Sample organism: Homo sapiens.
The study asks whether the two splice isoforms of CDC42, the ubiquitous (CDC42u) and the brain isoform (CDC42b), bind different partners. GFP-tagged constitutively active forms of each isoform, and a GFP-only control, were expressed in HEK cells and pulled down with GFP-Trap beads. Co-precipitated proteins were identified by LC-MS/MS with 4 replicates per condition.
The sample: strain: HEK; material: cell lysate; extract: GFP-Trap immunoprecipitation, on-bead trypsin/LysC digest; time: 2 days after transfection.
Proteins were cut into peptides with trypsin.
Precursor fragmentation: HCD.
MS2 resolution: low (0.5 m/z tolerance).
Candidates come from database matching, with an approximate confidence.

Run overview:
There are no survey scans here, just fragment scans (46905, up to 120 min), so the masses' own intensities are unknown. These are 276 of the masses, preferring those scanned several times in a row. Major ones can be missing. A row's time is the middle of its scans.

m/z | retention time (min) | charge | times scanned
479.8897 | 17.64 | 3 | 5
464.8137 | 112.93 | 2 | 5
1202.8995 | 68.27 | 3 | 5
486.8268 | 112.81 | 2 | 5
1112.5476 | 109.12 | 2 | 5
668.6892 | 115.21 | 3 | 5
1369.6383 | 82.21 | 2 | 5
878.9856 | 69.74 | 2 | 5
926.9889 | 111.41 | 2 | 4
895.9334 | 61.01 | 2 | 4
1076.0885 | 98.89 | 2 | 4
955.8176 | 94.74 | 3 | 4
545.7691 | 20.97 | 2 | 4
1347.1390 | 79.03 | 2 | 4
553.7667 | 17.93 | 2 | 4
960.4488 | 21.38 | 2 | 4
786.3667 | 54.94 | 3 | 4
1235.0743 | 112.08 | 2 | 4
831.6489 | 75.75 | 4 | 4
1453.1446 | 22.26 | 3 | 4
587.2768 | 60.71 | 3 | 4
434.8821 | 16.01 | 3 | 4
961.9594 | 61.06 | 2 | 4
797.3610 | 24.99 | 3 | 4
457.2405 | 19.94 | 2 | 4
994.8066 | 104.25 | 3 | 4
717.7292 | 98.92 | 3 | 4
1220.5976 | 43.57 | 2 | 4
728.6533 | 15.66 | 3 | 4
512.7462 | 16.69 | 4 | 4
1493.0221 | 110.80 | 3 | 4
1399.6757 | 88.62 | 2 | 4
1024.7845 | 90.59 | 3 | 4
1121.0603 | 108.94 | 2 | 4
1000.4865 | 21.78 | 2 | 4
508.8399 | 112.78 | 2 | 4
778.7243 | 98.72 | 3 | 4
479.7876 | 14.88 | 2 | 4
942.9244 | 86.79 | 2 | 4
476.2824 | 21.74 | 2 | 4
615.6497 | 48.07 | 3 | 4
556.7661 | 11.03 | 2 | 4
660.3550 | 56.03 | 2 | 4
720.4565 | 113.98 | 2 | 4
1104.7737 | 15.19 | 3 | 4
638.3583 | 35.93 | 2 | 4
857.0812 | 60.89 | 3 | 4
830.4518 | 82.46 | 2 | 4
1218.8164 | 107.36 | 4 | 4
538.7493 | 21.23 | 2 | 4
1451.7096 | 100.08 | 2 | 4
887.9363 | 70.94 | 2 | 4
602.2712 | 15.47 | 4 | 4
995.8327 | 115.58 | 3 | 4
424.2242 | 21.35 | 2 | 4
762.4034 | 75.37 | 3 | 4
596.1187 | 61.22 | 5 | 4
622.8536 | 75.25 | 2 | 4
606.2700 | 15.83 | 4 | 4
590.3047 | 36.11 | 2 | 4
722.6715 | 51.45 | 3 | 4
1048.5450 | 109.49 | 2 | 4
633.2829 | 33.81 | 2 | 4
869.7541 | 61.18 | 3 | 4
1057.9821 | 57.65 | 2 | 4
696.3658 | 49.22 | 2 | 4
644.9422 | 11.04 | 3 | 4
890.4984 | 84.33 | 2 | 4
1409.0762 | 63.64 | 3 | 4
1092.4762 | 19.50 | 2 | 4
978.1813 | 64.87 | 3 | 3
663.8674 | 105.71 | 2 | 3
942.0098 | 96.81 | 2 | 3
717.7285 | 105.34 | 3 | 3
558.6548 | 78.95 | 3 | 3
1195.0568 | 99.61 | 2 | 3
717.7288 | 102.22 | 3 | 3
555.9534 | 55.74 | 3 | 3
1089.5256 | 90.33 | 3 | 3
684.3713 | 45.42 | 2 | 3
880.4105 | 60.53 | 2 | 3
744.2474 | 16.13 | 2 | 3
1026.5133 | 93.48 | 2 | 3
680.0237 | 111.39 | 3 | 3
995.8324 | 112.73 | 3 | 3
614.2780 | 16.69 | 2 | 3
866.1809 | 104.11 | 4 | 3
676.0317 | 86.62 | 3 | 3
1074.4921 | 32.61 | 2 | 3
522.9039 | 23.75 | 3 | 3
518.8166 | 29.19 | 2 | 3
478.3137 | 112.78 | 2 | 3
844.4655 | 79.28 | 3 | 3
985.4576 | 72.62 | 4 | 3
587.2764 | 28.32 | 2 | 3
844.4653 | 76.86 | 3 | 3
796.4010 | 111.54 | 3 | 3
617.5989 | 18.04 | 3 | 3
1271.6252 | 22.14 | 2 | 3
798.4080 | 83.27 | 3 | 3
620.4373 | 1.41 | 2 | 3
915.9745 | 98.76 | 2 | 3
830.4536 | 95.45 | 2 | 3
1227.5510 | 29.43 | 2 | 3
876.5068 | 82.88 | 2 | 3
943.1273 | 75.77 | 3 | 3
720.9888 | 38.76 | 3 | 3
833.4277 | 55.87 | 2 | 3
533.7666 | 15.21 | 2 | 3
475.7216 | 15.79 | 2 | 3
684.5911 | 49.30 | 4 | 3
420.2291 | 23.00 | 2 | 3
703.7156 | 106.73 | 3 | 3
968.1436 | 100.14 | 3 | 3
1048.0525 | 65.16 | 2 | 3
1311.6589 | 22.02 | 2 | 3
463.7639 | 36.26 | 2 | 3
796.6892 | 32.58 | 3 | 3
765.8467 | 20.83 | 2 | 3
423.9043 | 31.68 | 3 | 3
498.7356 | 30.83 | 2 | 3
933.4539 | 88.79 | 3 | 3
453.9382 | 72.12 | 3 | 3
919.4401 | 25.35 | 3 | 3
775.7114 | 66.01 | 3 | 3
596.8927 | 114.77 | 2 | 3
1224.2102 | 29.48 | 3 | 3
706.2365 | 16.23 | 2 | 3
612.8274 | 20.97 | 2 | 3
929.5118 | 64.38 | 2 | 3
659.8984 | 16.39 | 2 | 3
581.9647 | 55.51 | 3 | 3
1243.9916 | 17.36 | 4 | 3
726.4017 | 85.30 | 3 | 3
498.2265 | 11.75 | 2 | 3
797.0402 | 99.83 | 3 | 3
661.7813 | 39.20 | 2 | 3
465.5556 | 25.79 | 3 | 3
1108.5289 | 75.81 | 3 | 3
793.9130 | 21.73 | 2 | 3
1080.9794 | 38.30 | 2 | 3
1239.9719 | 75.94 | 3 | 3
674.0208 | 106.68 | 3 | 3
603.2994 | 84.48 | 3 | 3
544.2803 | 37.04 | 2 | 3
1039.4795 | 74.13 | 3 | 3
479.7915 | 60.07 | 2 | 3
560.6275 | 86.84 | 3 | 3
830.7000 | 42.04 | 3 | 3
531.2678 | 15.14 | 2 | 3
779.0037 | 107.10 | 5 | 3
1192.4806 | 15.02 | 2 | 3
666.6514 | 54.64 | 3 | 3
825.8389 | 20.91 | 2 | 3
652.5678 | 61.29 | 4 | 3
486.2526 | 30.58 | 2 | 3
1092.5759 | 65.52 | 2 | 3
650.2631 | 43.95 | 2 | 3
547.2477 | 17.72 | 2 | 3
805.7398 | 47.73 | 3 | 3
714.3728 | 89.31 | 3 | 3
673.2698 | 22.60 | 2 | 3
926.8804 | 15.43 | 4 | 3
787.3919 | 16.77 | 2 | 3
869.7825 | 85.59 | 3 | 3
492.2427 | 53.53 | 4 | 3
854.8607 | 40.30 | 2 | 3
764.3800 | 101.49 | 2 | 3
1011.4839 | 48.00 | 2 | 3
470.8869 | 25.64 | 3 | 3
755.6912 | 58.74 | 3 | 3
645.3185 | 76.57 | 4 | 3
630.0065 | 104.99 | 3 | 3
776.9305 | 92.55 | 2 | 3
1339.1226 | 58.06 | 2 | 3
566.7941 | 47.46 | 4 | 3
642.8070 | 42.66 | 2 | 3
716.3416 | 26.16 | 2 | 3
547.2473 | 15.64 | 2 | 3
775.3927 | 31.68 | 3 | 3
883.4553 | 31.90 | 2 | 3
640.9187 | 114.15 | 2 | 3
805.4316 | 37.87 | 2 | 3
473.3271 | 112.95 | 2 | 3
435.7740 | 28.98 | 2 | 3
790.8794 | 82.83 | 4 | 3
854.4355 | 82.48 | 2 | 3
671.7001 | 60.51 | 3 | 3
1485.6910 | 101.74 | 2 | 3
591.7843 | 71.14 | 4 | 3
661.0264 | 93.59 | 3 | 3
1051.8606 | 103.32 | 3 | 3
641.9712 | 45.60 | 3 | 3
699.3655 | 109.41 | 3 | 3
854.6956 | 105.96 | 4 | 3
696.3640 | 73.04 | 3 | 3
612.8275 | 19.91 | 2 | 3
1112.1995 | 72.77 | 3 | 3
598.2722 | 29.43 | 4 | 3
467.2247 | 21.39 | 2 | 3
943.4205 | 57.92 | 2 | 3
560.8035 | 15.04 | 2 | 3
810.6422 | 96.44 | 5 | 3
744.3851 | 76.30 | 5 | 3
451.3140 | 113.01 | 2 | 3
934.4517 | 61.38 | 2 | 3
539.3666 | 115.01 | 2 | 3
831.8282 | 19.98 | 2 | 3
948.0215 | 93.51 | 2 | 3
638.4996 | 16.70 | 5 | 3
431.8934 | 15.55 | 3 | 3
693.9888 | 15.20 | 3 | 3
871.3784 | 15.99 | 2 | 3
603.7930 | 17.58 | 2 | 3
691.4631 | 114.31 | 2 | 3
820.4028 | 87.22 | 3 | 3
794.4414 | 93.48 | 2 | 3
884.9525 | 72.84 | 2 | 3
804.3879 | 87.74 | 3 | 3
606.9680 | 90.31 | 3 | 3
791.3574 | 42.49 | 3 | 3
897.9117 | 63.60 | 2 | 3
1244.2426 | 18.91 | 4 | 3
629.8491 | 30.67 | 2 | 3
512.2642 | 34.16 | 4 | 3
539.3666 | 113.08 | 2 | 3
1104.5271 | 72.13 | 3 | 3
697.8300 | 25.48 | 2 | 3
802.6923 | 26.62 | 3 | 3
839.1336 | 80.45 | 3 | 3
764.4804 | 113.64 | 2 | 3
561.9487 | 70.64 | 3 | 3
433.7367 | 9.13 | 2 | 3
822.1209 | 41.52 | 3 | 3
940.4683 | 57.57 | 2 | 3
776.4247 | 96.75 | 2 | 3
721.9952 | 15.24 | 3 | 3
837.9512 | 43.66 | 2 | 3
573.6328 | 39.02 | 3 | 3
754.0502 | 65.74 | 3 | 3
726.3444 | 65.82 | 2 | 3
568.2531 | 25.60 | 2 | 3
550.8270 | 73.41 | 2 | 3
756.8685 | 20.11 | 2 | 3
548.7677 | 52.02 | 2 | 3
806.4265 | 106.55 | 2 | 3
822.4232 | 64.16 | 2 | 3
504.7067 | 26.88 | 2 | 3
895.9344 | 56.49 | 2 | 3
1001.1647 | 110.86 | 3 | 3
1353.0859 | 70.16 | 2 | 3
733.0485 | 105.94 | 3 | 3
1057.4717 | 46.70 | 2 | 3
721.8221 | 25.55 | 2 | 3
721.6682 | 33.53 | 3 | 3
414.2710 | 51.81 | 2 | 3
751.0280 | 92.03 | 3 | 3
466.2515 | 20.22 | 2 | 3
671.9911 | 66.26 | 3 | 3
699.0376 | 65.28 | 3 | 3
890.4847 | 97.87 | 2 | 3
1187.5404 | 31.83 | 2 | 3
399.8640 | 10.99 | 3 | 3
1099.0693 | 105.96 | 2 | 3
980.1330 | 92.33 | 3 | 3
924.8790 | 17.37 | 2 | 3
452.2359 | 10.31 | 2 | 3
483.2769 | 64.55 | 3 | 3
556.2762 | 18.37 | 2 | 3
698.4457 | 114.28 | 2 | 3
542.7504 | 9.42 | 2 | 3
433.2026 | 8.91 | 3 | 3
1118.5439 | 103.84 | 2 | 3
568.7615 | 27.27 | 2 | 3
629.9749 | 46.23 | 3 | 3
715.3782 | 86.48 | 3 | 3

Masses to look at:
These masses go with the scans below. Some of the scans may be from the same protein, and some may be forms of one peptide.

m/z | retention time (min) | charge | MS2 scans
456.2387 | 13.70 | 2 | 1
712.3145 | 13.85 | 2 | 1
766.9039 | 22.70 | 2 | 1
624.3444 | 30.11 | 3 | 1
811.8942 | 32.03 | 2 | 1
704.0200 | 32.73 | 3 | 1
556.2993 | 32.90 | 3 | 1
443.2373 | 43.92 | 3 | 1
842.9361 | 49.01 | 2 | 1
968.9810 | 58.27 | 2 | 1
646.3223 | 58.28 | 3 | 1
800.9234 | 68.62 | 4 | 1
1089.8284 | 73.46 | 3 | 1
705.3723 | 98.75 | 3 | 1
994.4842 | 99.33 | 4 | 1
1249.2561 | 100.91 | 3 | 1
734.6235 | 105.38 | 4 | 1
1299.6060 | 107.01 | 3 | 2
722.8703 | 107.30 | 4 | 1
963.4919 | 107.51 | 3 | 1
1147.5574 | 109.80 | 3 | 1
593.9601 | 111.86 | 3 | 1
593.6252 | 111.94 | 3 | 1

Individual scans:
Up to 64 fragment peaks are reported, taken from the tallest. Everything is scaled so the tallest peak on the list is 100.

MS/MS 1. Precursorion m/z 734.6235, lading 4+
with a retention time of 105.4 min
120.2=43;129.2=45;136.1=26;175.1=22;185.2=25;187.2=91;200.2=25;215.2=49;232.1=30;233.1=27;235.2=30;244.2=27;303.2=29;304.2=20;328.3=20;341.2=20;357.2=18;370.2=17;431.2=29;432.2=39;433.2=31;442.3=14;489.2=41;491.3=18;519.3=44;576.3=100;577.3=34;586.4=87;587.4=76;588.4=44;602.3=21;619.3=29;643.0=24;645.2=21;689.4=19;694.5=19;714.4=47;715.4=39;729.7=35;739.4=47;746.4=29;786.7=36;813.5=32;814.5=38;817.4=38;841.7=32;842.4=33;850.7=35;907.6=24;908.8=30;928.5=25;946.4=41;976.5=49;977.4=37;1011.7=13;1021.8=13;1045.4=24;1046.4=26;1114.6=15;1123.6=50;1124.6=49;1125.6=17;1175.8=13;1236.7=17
Assigned peaks: 175.1: y1 +R; 432.2: y4 +GPC; 519.3: y5 +S; 576.3: y6 +G; 689.4: y7 +L; 746.4: y8 +G; 817.4: y9 +A; 946.4: y10 +E; 1045.4: y11 +V; 694.5: y14(2+) +VDK; 786.7: y16(2+) +LA; 850.7: y17(2+) +Q; 235.2: b2 +HP; 491.3: b5 +AGQ; 619.3: b6 +Q; 976.5: b9 +LDE; 489.2: b9(2+); 1123.6: b10 +F; 1236.7: b11 +L; 739.4: b13(2+) +QL; 357.2: y3-18; 928.5: y10-18; 602.3: b6-17; 714.4: b7-18; 120.2: imm(F); 577.3: y6+i; 977.4: b9+i
Peptide call: HPAGQQLDEFLQLAVDKVEAGLGSGPCR - good

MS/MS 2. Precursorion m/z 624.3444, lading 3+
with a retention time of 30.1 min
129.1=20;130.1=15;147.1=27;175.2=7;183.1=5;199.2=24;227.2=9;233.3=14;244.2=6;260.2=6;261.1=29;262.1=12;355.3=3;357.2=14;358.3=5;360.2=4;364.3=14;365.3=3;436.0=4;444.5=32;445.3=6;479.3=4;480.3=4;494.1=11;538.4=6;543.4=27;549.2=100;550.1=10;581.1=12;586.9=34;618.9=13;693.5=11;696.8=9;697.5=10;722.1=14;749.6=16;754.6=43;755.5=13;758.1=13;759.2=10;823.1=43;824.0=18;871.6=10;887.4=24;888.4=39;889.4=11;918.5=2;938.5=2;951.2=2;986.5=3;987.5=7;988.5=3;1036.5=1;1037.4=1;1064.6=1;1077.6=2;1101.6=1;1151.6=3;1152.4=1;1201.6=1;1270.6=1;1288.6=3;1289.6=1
Assigned peaks: 147.1: y1 +K; 260.2: y2 +L; 357.2: y3 +P; 444.5: y4 +S; 696.8: y12(2+); 754.6: y13(2+) +D; 823.1: y14(2+) +H; 549.2: y14(3+); 586.9: y15(3+) +L; 227.2: b2 +IL; 364.3: b3 +H; 479.3: b4 +D; 758.1: b13(2+); 129.1: y1-18; 199.2: a2; 358.3: y3+i; 365.3: b3+i
Peptide call: ILHDADRIHNELSPLK - good

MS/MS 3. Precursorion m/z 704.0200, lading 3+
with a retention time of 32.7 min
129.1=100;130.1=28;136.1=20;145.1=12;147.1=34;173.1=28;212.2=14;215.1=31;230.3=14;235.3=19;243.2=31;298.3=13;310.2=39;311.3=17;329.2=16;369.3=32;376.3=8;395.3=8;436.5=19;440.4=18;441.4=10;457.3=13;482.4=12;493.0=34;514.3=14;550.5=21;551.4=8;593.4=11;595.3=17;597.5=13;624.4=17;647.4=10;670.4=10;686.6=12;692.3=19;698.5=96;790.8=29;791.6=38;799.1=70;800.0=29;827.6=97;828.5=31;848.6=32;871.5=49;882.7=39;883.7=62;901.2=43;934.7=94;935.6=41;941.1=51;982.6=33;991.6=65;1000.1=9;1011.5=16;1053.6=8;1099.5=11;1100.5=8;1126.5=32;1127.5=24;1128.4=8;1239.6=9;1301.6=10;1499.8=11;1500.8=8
Assigned peaks: 147.1: y1 +K; 310.2: y2 +Y; 595.3: y4 +RE; 298.3: y4(2+); 871.5: y6 +FE; 436.5: y6(2+); 493.0: y7(2+) +I; 1099.5: y8 +D; 550.5: y8(2+); 1301.6: y10 +SD; 1499.8: y12 +PT; 799.1: y13(2+) +P; 827.6: y14(2+) +G; 941.1: y16(2+) +VQ; 991.6: y17(2+) +T; 230.3: b2 +KT; 329.2: b3 +V; 457.3: b4 +Q; 514.3: b5 +G; 1011.5: b10; 1126.5: b11 +D; 1239.6: b12 +I; 901.2: b16(2+); 982.6: b17(2+) +Y; 129.1: y1-18; 212.2: b2-18; 593.4: b6-18; 136.1: imm(Y); 1100.5: y8+i; 1127.5: b11+i; 1500.8: y12+i
Peptide call: KTVQGPPTSDDIFEREYK - firm

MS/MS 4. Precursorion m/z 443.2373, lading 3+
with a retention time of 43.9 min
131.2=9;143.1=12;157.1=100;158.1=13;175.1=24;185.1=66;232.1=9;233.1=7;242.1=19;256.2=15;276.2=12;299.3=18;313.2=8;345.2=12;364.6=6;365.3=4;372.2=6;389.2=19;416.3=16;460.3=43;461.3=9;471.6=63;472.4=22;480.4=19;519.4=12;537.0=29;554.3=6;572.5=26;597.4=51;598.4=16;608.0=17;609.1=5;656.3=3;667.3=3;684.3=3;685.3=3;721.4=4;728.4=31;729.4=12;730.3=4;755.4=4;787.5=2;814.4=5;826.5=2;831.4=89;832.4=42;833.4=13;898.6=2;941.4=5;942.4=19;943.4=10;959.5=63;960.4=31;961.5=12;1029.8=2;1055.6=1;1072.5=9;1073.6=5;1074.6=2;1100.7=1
Assigned peaks: 175.1: y1 +R; 276.2: y2 +T; 389.2: y3 +L; 460.3: y4 +A; 597.4: y5 +H; 299.3: y5(2+); 728.4: y6 +M; 364.6: y6(2+); 831.4: y7 +C; 416.3: y7(2+); 959.5: y8 +Q; 480.4: y8(2+); 1072.5: y9 +L; 537.0: y9(2+); 572.5: y10(2+) +A; 608.0: y11(2+) +A; 185.1: b2 +IA; 256.2: b3 +A; 372.2: y3-17; 814.4: y7-17; 941.4: y8-18; 942.4: y8-17; 157.1: a2 or y1-18; 461.3: y4+i; 598.4: y5+i; 729.4: y6+i; 832.4: y7+i; 943.4: y8-17+i; 960.4: y8+i; 1073.6: y9+i
Peptide call: IAALQCMHALTR - good

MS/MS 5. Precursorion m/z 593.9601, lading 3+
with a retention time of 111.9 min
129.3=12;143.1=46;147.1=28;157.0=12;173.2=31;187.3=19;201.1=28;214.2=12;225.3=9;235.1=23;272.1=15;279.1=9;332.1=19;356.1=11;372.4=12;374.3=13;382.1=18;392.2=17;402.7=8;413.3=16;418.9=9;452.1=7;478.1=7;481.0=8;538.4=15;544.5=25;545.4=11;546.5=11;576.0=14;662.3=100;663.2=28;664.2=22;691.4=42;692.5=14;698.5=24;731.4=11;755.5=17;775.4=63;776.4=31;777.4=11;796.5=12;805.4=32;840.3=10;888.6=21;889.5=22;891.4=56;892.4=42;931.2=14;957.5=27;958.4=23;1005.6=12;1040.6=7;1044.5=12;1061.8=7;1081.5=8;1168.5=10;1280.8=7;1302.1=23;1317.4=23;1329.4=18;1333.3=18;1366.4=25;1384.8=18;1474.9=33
Assigned peaks: 147.1: y1 +K; 413.3: y3 +CY; 691.4: y5 +FM; 402.7: y6(2+) +L; 891.4: y7 +S; 662.3: b5; 775.4: b6 +I; 888.6: b7 +L; 957.5: b8-18; 663.2: b5+i; 692.5: y5+i; 776.4: b6+i
Peptide call: NRFEDILSLFMCYK isolated at M+1 - good

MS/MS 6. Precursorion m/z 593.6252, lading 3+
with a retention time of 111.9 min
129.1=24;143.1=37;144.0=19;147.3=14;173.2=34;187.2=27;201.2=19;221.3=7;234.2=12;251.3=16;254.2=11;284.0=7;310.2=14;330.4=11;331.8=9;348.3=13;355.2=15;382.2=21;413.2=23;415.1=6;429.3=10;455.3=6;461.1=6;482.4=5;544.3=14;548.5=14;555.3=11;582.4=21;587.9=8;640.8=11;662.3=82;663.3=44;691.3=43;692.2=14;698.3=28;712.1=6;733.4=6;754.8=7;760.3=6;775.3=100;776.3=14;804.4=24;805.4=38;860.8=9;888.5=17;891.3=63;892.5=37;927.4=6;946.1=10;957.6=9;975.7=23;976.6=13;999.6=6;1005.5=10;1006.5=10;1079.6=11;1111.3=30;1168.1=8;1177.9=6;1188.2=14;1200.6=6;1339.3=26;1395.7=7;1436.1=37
Assigned peaks: 310.2: y2 +YK; 413.2: y3 +C; 544.3: y4 +M; 691.3: y5 +F; 804.4: y6 +L; 891.3: y7 +S; 754.8: y12(2+); 662.3: b5; 331.8: b5(2+); 775.3: b6 +I; 888.5: b7 +L; 129.1: y1-18; 254.2: b2-17; 587.9: parent-18(3+); 663.3: b5+i; 692.2: y5+i; 776.3: b6+i; 892.5: y7+i
Peptide call: NRFEDILSLFMCYK - good

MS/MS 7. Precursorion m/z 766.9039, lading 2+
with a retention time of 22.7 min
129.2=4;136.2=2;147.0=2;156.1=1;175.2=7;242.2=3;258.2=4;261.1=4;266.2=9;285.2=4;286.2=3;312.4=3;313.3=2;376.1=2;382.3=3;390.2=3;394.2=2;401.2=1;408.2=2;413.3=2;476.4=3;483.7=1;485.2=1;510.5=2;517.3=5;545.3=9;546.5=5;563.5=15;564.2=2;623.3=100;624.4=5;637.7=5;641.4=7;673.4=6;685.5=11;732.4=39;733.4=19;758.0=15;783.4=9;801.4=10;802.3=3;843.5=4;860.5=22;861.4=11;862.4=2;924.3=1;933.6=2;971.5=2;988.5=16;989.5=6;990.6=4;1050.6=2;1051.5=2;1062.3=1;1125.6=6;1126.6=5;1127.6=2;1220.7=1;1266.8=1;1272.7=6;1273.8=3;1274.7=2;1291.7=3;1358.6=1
Assigned peaks: 175.2: y1 +R; 732.4: y6; 860.5: y7 +Q; 988.5: y8 +K; 1125.6: y9 +H; 563.5: y9(2+); 1272.7: y10 +F; 685.5: y11(2+) +P; 261.1: b2 +YP; 408.2: b3 +F; 545.3: b4 +H; 673.4: b5 +K; 801.4: b6 +Q; 843.5: y7-17; 390.2: b3-18; 783.4: b6-18; 517.3: a4; 758.0: parent-18(2+); 733.4: y6+i; 802.3: b6+i; 861.4: y7+i; 989.5: y8+i; 1273.8: y10+i
Peptide call: YPFHKQPPTYVR - firm

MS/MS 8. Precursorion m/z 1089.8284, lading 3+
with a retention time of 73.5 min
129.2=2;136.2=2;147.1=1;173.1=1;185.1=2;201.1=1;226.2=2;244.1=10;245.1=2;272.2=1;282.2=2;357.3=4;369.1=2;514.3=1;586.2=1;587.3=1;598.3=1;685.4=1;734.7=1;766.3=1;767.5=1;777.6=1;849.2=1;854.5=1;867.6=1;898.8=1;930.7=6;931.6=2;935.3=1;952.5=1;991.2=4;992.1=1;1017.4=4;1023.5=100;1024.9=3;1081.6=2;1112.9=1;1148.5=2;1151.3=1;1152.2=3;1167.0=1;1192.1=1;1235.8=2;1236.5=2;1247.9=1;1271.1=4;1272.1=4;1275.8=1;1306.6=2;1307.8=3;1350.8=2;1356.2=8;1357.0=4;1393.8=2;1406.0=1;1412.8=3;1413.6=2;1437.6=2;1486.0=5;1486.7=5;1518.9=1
Assigned peaks: 244.1: y2 +PK; 357.3: y3 +L; 1023.5: y18(2+); 1235.8: y22(2+); 1271.1: y23(2+) +A; 1486.0: y28(2+); 129.2: y1-18; 136.2: imm(Y)
Peptide call: LSPPSSSAASSYSFSDLN[Deamidated]STRGDADMYDLPK - good

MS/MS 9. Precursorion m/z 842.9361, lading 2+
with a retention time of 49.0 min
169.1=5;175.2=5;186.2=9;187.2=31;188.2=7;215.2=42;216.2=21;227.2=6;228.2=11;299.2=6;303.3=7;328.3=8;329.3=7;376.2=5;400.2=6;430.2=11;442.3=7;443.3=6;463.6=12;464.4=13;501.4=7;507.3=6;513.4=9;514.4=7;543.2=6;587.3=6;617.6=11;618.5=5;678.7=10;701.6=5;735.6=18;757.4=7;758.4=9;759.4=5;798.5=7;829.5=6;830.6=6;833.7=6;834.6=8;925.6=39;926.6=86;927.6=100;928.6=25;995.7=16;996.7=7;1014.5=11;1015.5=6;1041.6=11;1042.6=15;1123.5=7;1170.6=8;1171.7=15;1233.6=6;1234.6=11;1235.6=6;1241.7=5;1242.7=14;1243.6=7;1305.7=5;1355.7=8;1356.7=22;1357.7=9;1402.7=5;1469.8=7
Assigned peaks: 175.2: y1 +R; 927.6: y7; 464.4: y7(2+); 1014.5: y8 +S; 1242.7: y10 +DI; 1356.7: y11 +N; 1469.8: y12 +L; 735.6: y12(2+); 443.3: b4; 758.4: b7 +DIS; 1234.6: b11; 759.4: b7+i; 928.6: y7+i; 1015.5: y8+i; 1235.6: b11+i; 1243.6: y10+i; 1357.7: y11+i
Peptide call: SQLNDISSFKNIYR - firm

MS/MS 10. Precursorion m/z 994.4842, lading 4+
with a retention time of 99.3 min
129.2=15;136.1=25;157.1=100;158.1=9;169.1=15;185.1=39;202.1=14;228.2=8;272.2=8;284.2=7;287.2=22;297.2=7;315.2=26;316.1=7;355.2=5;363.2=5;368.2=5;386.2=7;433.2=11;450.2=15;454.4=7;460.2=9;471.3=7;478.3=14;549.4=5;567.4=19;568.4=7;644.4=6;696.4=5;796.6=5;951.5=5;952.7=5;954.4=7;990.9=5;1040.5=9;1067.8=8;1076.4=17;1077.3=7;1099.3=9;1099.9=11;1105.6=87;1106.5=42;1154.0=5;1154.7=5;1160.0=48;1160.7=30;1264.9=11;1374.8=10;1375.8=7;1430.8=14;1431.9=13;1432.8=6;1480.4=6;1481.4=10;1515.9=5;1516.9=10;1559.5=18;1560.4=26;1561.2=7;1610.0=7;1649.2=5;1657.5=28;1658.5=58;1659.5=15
Assigned peaks: no assignments
Peptide call: unknown

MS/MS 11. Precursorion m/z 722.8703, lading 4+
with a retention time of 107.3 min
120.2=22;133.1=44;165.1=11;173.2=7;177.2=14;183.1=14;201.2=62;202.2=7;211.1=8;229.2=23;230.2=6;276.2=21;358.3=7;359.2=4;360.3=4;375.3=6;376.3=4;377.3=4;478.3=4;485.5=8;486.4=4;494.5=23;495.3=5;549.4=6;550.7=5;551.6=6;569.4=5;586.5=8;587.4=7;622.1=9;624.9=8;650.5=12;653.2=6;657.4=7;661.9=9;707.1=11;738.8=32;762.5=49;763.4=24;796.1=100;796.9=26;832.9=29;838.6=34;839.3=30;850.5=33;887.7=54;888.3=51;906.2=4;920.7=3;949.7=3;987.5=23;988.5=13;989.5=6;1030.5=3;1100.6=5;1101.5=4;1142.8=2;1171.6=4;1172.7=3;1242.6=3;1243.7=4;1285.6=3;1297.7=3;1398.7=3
Assigned peaks: 375.3: y3 +LSR; 478.3: y4 +C; 549.4: y5 +A; 650.5: y6 +T; 850.5: y8 +SL; 987.5: y9 +H; 494.5: y9(2+); 1100.6: y10 +L; 1171.6: y11 +A; 586.5: y11(2+); 1242.6: y12 +A; 622.1: y12(2+); 707.1: y14(2+) +GL; 1142.8: y22(2+); 796.1: y23(3+) +T; 838.6: y24(3+) +Q; 887.7: y25(3+) +F; 229.2: b2 +EV; 738.8: b13(2+); 211.1: b2-18; 1030.5: b9-18; 201.2: a2; 762.5: y22(3+) or y15-18(2+); 763.4: y7 or b7; 120.2: imm(F); 988.5: y9+i; 1101.5: y10+i; 1172.7: y11+i
Peptide call: EVFQTASERVEAEGLAALHSLTACLSR - good

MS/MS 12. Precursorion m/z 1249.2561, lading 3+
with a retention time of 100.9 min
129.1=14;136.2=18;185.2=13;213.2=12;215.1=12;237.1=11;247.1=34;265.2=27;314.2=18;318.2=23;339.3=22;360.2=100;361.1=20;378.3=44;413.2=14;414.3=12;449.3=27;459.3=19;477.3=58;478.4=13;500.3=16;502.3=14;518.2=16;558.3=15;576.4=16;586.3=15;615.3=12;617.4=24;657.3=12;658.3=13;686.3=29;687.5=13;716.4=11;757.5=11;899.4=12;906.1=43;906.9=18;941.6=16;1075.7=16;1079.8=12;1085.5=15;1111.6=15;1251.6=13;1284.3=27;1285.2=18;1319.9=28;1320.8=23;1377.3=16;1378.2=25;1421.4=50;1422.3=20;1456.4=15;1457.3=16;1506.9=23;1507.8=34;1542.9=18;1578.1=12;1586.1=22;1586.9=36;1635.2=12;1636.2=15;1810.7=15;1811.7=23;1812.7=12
Assigned peaks: 318.2: y3 +NGK; 899.4: y7; 1085.5: y9 +GE; 1810.7: y16; 906.1: y16(2+); 941.6: y17(2+) +A; 1079.8: y19(2+) +YL; 1284.3: y23(2+); 1319.9: y24(2+) +A; 1377.3: y25(2+) +D; 1456.4: y27(2+) +AS; 1506.9: y28(2+) +T; 1586.1: y30(2+) +SA; 1635.2: y31(2+) +V; 265.2: b2 +YT; 378.3: b3 +I; 477.3: b4 +V; 576.4: b5 +V; 129.1: y1-18; 247.1: b2-18; 360.2: b3-18; 459.3: b4-18; 558.3: b5-18; 716.4: b7-18; 237.1: a2; 449.3: a4; 136.2: imm(Y); 361.1: b3-18+i; 478.4: b4+i
Peptide call: YTIVVSATASDAAPLQYLAPYSGCSMGEYFRDNGK - good

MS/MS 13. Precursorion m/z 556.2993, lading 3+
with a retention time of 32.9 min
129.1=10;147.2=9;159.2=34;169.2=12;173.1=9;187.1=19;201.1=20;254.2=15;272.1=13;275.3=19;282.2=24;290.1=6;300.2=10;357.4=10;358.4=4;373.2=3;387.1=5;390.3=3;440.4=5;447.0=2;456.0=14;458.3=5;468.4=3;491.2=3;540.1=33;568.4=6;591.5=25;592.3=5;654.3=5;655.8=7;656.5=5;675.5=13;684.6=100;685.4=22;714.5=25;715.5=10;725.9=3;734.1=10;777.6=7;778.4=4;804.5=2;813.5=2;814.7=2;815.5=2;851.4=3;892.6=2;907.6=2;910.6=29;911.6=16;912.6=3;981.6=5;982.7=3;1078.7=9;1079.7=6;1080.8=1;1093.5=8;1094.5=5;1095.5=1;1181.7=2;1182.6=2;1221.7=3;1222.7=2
Assigned peaks: 147.2: y1 +K; 275.3: y2 +K; 390.3: y3 +D; 714.5: y6 +PVK; 813.5: y7 +V; 910.6: y8 +P; 456.0: y8(2+); 981.6: y9 +A; 491.2: y9(2+); 1078.7: y10 +P; 540.1: y10(2+); 1181.7: y11 +C; 591.5: y11(2+); 655.8: y12(2+) +E; 684.6: y13(2+) +G; 734.1: y14(2+) +V; 777.6: y15(2+) +S; 201.1: b2 +[+42.0106]-AS; 300.2: b3 +V; 129.1: y1-18; 373.2: y3-17; 675.5: y13-18(2+); 282.2: b3-18; 173.1: a2; 272.1: a3; 458.3: a5; 715.5: y6+i; 911.6: y8+i; 982.7: y9+i; 1079.7: y10+i
Peptide call: [+42.0106]-ASVGECPAPVPVKDKK - good

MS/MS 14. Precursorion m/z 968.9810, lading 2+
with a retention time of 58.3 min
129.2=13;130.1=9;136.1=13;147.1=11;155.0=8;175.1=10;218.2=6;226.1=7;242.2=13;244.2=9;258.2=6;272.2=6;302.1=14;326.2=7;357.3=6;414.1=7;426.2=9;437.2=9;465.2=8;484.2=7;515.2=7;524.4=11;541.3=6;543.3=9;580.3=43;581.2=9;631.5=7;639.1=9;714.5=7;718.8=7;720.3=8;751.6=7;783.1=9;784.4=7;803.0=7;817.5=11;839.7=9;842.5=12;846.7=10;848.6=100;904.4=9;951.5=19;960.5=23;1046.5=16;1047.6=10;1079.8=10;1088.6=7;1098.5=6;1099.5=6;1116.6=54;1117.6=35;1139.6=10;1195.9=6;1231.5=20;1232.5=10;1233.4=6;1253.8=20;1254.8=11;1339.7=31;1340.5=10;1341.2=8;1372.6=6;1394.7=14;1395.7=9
Assigned peaks: 147.1: y1 +K; 631.5: y5; 817.5: y7 +GE; 1116.6: y10 +PCV; 1231.5: y11 +D; 1394.7: y12 +Y; 848.6: y15(2+) +PGF; 242.2: b3 +AGL; 543.3: b6 +PGF; 357.3: y3-17; 1098.5: y10-18; 515.2: a6; 129.2: b2 or y1-18; 136.1: imm(Y); 1117.6: y10+i; 1232.5: y11+i; 1395.7: y12+i
Peptide call: AGLPGFYDPCVGEEKNLK - good

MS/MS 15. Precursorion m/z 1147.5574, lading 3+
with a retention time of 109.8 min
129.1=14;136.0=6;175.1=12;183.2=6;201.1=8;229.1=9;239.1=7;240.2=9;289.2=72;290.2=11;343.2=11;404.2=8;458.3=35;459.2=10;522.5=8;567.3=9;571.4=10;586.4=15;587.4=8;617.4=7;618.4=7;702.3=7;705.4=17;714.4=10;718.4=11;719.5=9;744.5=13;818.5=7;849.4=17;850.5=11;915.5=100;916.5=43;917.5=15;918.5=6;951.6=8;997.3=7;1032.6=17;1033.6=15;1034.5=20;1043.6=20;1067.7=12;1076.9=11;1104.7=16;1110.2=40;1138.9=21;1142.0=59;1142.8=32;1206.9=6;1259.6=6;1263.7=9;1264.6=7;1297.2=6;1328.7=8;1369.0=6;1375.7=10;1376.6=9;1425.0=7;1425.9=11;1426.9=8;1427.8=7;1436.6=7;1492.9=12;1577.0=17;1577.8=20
Assigned peaks: 175.1: y1 +R; 289.2: y2 +N; 404.2: y3 +D; 705.4: y6 +STL; 818.5: y7 +I; 915.5: y8 +P; 1043.6: y9 +K; 522.5: y9(2+); 586.4: y10(2+) +Q; 1375.7: y12 +GF; 1076.9: y28(3+); 343.2: b3 +RGE; 458.3: b4 +D; 571.4: b5 +L; 718.4: b6 +F; 849.4: b7 +M; 1263.7: b22(2+); 1369.0: b24(2+) +PI; 1577.0: b28(2+); 129.1: a1; 459.2: b4+i; 850.5: b7+i; 916.5: y8+i; 1376.6: y12+i
Peptide call: RGEDLFMCM[+15.9949]D[-18.0106]IQLVEALCGFQKPISTLDNR - speculative; RGEDLFMCM[+15.9949]DIQLVE[-18.0106]ALCGFQKPISTLDNR - speculative

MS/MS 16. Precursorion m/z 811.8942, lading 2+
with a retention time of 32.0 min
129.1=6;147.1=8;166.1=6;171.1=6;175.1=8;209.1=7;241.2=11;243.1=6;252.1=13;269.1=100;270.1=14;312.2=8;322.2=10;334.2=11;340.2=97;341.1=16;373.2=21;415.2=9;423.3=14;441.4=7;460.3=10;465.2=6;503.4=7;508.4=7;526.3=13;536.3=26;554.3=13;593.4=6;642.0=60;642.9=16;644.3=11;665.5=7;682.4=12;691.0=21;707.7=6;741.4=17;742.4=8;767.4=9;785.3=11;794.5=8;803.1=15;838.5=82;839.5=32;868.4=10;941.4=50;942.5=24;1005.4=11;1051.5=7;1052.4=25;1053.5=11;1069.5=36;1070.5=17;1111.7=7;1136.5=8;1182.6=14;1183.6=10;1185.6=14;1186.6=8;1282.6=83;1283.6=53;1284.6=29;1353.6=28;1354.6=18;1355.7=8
Assigned peaks: 147.1: y1 +K; 373.2: y3 +PE; 460.3: y4 +S; 644.3: y6 +PS; 741.4: y7 +P; 838.5: y8 +P; 941.4: y9 +C; 1069.5: y10 +Q; 1182.6: y11 +L; 1283.6: y12 +T; 691.0: y13(2+) +P; 243.1: b4; 340.2: b5 +P; 441.4: b6 +T; 554.3: b7 +L; 682.4: b8 +Q; 785.3: b9 +C; 1051.5: y10-18; 1052.4: y10-17; 322.2: b5-18; 423.3: b6-18; 536.3: b7-18; 665.5: b8-17; 767.4: b9-18; 312.2: a5; 526.3: a7; 803.1: parent-18(2+); 742.4: y7+i; 839.5: y8+i; 942.5: y9+i; 1053.5: y10-17+i; 1070.5: y10+i; 1183.6: y11+i; 1284.6: y12+i
Peptide call: AGGGPTLQCPPPSSPEK - good

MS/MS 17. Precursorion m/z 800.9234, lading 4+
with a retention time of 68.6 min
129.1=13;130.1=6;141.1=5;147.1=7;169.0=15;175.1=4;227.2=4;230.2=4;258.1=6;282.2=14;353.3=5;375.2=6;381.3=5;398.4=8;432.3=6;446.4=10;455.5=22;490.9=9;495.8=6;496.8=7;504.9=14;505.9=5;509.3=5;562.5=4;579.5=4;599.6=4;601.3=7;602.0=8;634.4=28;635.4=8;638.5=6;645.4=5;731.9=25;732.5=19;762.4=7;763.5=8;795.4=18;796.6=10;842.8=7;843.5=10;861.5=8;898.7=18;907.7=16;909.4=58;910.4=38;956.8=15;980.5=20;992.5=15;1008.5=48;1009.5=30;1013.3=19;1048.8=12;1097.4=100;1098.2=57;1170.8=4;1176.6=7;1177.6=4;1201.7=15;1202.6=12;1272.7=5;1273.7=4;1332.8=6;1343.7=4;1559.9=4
Assigned peaks: 147.1: y1 +K; 634.4: y5; 762.4: y6 +K; 861.5: y7 +V; 1201.7: y10 +PQD; 601.3: y10(2+); 1343.7: y12 +AA; 842.8: y15(2+) +GFH; 956.8: y17(2+) +VQ; 1013.3: y18(2+) +L; 1048.8: y19(2+) +A; 1097.4: y20(2+) +P; 432.3: b3 +QRF; 795.4: b6 +FTD; 398.4: b6(2+); 909.4: b7 +N; 455.5: b7(2+); 1008.5: b8 +V; 504.9: b8(2+); 1176.6: b10 +PA; 645.4: b11(2+) +L; 1170.8: b21(2+); 1332.8: b24(2+) +VKP; 129.1: y1-18; 446.4: b7-18(2+); 980.5: a8; 731.9: y20(3+) or y13-18(2+); 635.4: y5+i; 910.4: b7+i; 1009.5: b8+i; 1177.6: b10+i; 1202.6: y10+i
Peptide call: QRFFTDNVPALVQGFHAAPQDVKPNYLK - good; RQFFTDNVPALVQGFHAAPQDVKPNYLK - speculative

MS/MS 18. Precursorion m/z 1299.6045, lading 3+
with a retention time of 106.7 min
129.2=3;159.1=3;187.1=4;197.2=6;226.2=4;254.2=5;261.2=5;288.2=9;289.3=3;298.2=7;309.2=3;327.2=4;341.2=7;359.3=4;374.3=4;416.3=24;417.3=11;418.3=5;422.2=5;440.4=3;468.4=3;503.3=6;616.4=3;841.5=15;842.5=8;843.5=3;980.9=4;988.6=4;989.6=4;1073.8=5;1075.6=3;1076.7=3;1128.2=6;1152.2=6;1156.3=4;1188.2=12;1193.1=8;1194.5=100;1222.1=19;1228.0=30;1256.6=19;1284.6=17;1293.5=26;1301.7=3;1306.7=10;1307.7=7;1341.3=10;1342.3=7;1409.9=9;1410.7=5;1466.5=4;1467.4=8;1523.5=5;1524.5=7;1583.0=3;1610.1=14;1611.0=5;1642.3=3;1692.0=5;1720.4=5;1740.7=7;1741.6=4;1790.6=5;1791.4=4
Assigned peaks: 261.2: y2 +NK; 374.3: y3 +I; 503.3: y4 +E; 616.4: y5 +I; 989.6: y8 +FPQ[Deamidated]; 1076.7: y9 +S; 1642.3: y28(2+); 1692.0: y29(2+) +V; 1720.4: y30(2+) +G; 159.1: b2 +GT; 359.3: b4 +IS; 129.2: y1-18; 254.2: b3-18; 341.2: b4-18; 440.4: b5-18; 1293.5: parent-18(3+)
Peptide call: GTISVGVDATDLFDRYDEEYEDVSGSSFPQ[Deamidated]IEINK - speculative; GTISVGVDATDLFDRYDEEYEDVSGSSFPQIEINK isolated at M+1 - speculative

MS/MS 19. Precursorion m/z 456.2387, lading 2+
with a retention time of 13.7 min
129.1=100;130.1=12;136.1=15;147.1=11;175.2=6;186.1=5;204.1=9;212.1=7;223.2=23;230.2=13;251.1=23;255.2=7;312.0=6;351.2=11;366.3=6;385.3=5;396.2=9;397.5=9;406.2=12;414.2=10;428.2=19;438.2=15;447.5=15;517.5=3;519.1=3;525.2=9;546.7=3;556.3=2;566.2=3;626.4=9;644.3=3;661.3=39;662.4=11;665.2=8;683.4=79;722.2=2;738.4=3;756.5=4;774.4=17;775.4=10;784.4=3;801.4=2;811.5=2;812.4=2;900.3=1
Assigned peaks: no assignments
Peptide call: unassigned

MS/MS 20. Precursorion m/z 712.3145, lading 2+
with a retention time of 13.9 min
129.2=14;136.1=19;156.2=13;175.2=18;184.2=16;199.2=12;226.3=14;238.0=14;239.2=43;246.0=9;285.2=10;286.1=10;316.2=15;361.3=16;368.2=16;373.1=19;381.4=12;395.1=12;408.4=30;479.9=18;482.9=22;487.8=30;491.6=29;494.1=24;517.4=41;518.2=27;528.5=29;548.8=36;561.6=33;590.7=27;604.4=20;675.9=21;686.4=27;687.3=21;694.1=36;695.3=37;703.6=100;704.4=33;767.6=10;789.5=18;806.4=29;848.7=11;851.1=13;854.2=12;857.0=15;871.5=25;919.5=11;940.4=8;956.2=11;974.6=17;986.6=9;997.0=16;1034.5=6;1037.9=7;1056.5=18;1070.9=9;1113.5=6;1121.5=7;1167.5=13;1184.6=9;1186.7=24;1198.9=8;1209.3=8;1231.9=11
Assigned peaks: 175.2: y1 +R; 686.4: y6; 871.5: y8 +GQ; 1034.5: y9 +Y; 1121.5: y10 +S; 561.6: y10(2+); 316.2: y3-17; 199.2: b2-17; 285.2: b3-18; 373.1: b4-17; 703.6: parent-18(2+); 136.1: imm(Y)
Peptide call: QSSSYGQHESASR - good

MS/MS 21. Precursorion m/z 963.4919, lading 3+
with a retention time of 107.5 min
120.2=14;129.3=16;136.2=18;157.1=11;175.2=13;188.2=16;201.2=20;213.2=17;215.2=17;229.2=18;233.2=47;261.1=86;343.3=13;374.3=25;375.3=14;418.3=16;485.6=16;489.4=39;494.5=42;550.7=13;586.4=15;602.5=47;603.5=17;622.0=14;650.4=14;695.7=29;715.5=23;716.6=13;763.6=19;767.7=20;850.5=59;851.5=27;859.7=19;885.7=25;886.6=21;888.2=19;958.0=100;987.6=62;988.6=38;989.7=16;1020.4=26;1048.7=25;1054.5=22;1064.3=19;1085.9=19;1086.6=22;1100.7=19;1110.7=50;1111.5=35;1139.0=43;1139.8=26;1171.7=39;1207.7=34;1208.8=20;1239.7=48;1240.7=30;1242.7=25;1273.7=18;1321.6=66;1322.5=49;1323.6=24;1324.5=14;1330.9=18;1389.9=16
Same neutral mass as scan 11, in a different charge state and at about the same time. The peaks in common include that scan's y8, y9, y9(2+), y10, y11, y11(2+), y12 and y12(2+).
Assigned peaks: 175.2: y1 +R; 188.2: y3(2+) +LS; 650.4: y6 +TAC; 850.5: y8 +SL; 987.6: y9 +H; 494.5: y9(2+); 1100.7: y10 +L; 1171.7: y11 +A; 586.4: y11(2+); 1242.7: y12 +A; 622.0: y12(2+); 1330.9: y25(2+); 229.2: b2 +EV; 1048.7: b9; 767.7: b14(2+); 859.7: b16(2+) +LA; 1020.4: b19(2+) +ALH; 157.1: y1-18; 201.2: a2; 763.6: y7 or b7; 120.2: imm(F); 851.5: y8+i; 988.6: y9+i
Peptide call: EVFQTASERVEAEGLAALHSLTACLSR - good

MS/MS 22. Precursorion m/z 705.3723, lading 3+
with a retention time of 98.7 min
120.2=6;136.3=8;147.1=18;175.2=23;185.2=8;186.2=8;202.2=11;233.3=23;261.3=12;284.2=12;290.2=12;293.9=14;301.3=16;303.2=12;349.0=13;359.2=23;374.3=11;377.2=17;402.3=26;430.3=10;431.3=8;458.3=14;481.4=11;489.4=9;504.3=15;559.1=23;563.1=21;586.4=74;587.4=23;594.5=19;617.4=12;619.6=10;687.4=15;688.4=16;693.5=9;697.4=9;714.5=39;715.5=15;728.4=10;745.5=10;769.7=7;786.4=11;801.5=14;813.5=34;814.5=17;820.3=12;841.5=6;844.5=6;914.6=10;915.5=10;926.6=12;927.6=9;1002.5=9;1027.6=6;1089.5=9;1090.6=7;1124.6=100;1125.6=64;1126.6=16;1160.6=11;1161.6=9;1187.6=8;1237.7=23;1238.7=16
Assigned peaks: 147.1: y1 +K; 284.2: y2 +H; 688.4: y5 +EQF; 801.5: y6 +L; 914.6: y7 +L; 1027.6: y8 +L; 1124.6: y9 +P; 563.1: y9(2+); 1237.7: y10 +L; 619.6: y10(2+); 820.3: y14(2+); 175.2: b2 +AC; 290.2: b3 +D; 377.2: b4 +S; 430.3: b9-18(2+); 559.1: y4 or b6-18; 120.2: imm(F); 1125.6: y9+i; 1238.7: y10+i
Peptide call: ACDSVTSNVLPLLLEQFHK - good

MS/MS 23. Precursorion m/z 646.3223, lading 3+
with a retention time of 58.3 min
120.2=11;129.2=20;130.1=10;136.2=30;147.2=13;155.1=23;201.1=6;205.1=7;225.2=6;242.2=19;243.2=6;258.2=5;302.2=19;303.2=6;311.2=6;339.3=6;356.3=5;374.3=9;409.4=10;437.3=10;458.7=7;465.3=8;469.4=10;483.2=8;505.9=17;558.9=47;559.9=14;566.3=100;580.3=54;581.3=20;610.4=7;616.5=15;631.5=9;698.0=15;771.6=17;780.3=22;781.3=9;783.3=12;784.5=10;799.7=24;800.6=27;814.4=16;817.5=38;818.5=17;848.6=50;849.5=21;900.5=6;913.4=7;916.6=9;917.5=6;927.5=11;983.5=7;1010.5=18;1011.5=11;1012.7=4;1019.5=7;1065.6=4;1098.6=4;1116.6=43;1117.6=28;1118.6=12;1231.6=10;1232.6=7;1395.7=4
Same neutral mass as scan 14, at another charge and at about the same time. Shared peaks include scan 14's b3, y1, y5, y7, y10, y11 and y15(2+).
Assigned peaks: 147.2: y1 +K; 374.3: y3 +NL; 631.5: y5 +EK; 817.5: y7 +GE; 409.4: y7(2+); 916.6: y8 +V; 458.7: y8(2+); 1019.5: y9 +C; 1116.6: y10 +P; 558.9: y10(2+); 1231.6: y11 +D; 616.5: y11(2+); 698.0: y12(2+) +Y; 771.6: y13(2+) +F; 848.6: y15(2+) +PG; 566.3: y15(3+); 242.2: b3 +AGL; 339.3: b4 +P; 356.3: y3-18; 1098.6: y10-18; 900.5: b9-18; 580.3: b12-18(2+); 311.2: a4; 129.2: b2 or y1-18; 120.2: imm(F); 136.2: imm(Y); 818.5: y7+i; 917.5: y8+i; 1117.6: y10+i; 1232.6: y11+i
Peptide call: AGLPGFYDPCVGEEKNLK - good

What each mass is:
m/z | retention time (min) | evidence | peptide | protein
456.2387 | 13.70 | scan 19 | unknown | -
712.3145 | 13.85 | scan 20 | QSSSYGQHESASR | HRNR, a contaminant
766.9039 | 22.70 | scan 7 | YPFHKQPPTYVR | LMF2
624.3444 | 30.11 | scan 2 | ILHDADRIHNELSPLK | PI4KA
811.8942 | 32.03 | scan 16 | AGGGPTLQCPPPSSPEK | MBOAT7
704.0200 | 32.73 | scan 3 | KTVQGPPTSDDIFEREYK | OAT
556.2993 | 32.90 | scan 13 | [+42.0106]-ASVGECPAPVPVKDKK | ATP5MF
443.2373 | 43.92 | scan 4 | IAALQCMHALTR | MMS19
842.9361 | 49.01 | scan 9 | SQLNDISSFKNIYR | DCUN1D5
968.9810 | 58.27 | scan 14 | AGLPGFYDPCVGEEKNLK | DNAJC11
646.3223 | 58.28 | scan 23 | AGLPGFYDPCVGEEKNLK | DNAJC11
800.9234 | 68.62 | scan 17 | QRFFTDNVPALVQGFHAAPQDVKPNYLK | MMS19
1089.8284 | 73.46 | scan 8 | LSPPSSSAASSYSFSDLN[Deamidated]STRGDADMYDLPK | EMD
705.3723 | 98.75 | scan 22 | ACDSVTSNVLPLLLEQFHK | MMS19
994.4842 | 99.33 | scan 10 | unknown | -
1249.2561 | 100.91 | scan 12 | YTIVVSATASDAAPLQYLAPYSGCSMGEYFRDNGK | ATP5F1A
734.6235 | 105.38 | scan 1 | HPAGQQLDEFLQLAVDKVEAGLGSGPCR | MMS19
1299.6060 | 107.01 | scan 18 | GTISVGVDATDLFDRYDEEYEDVSGSSFPQ[Deamidated]IEINK (only a guess) | DNAJC11, if the peptide is right
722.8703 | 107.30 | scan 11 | EVFQTASERVEAEGLAALHSLTACLSR | MMS19
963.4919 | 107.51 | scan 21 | EVFQTASERVEAEGLAALHSLTACLSR | MMS19
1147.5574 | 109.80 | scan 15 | RGEDLFMCM[+15.9949]D[-18.0106]IQLVEALCGFQKPISTLDNR (only a guess) | DNAJA1, if the peptide is right
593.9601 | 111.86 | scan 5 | NRFEDILSLFMCYK isolated at M+1 | FANCI
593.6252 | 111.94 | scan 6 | NRFEDILSLFMCYK | FANCI

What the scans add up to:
- Scans 1, 4, 11, 17, 21 and 22: 5 peptides of MMS19 nucleotide excision repair protein homolog (MMS19, Q96T76). These scans cover residues 308-334, 385-403, 768-795, 866-893 and 972-983 of its 1030 residues.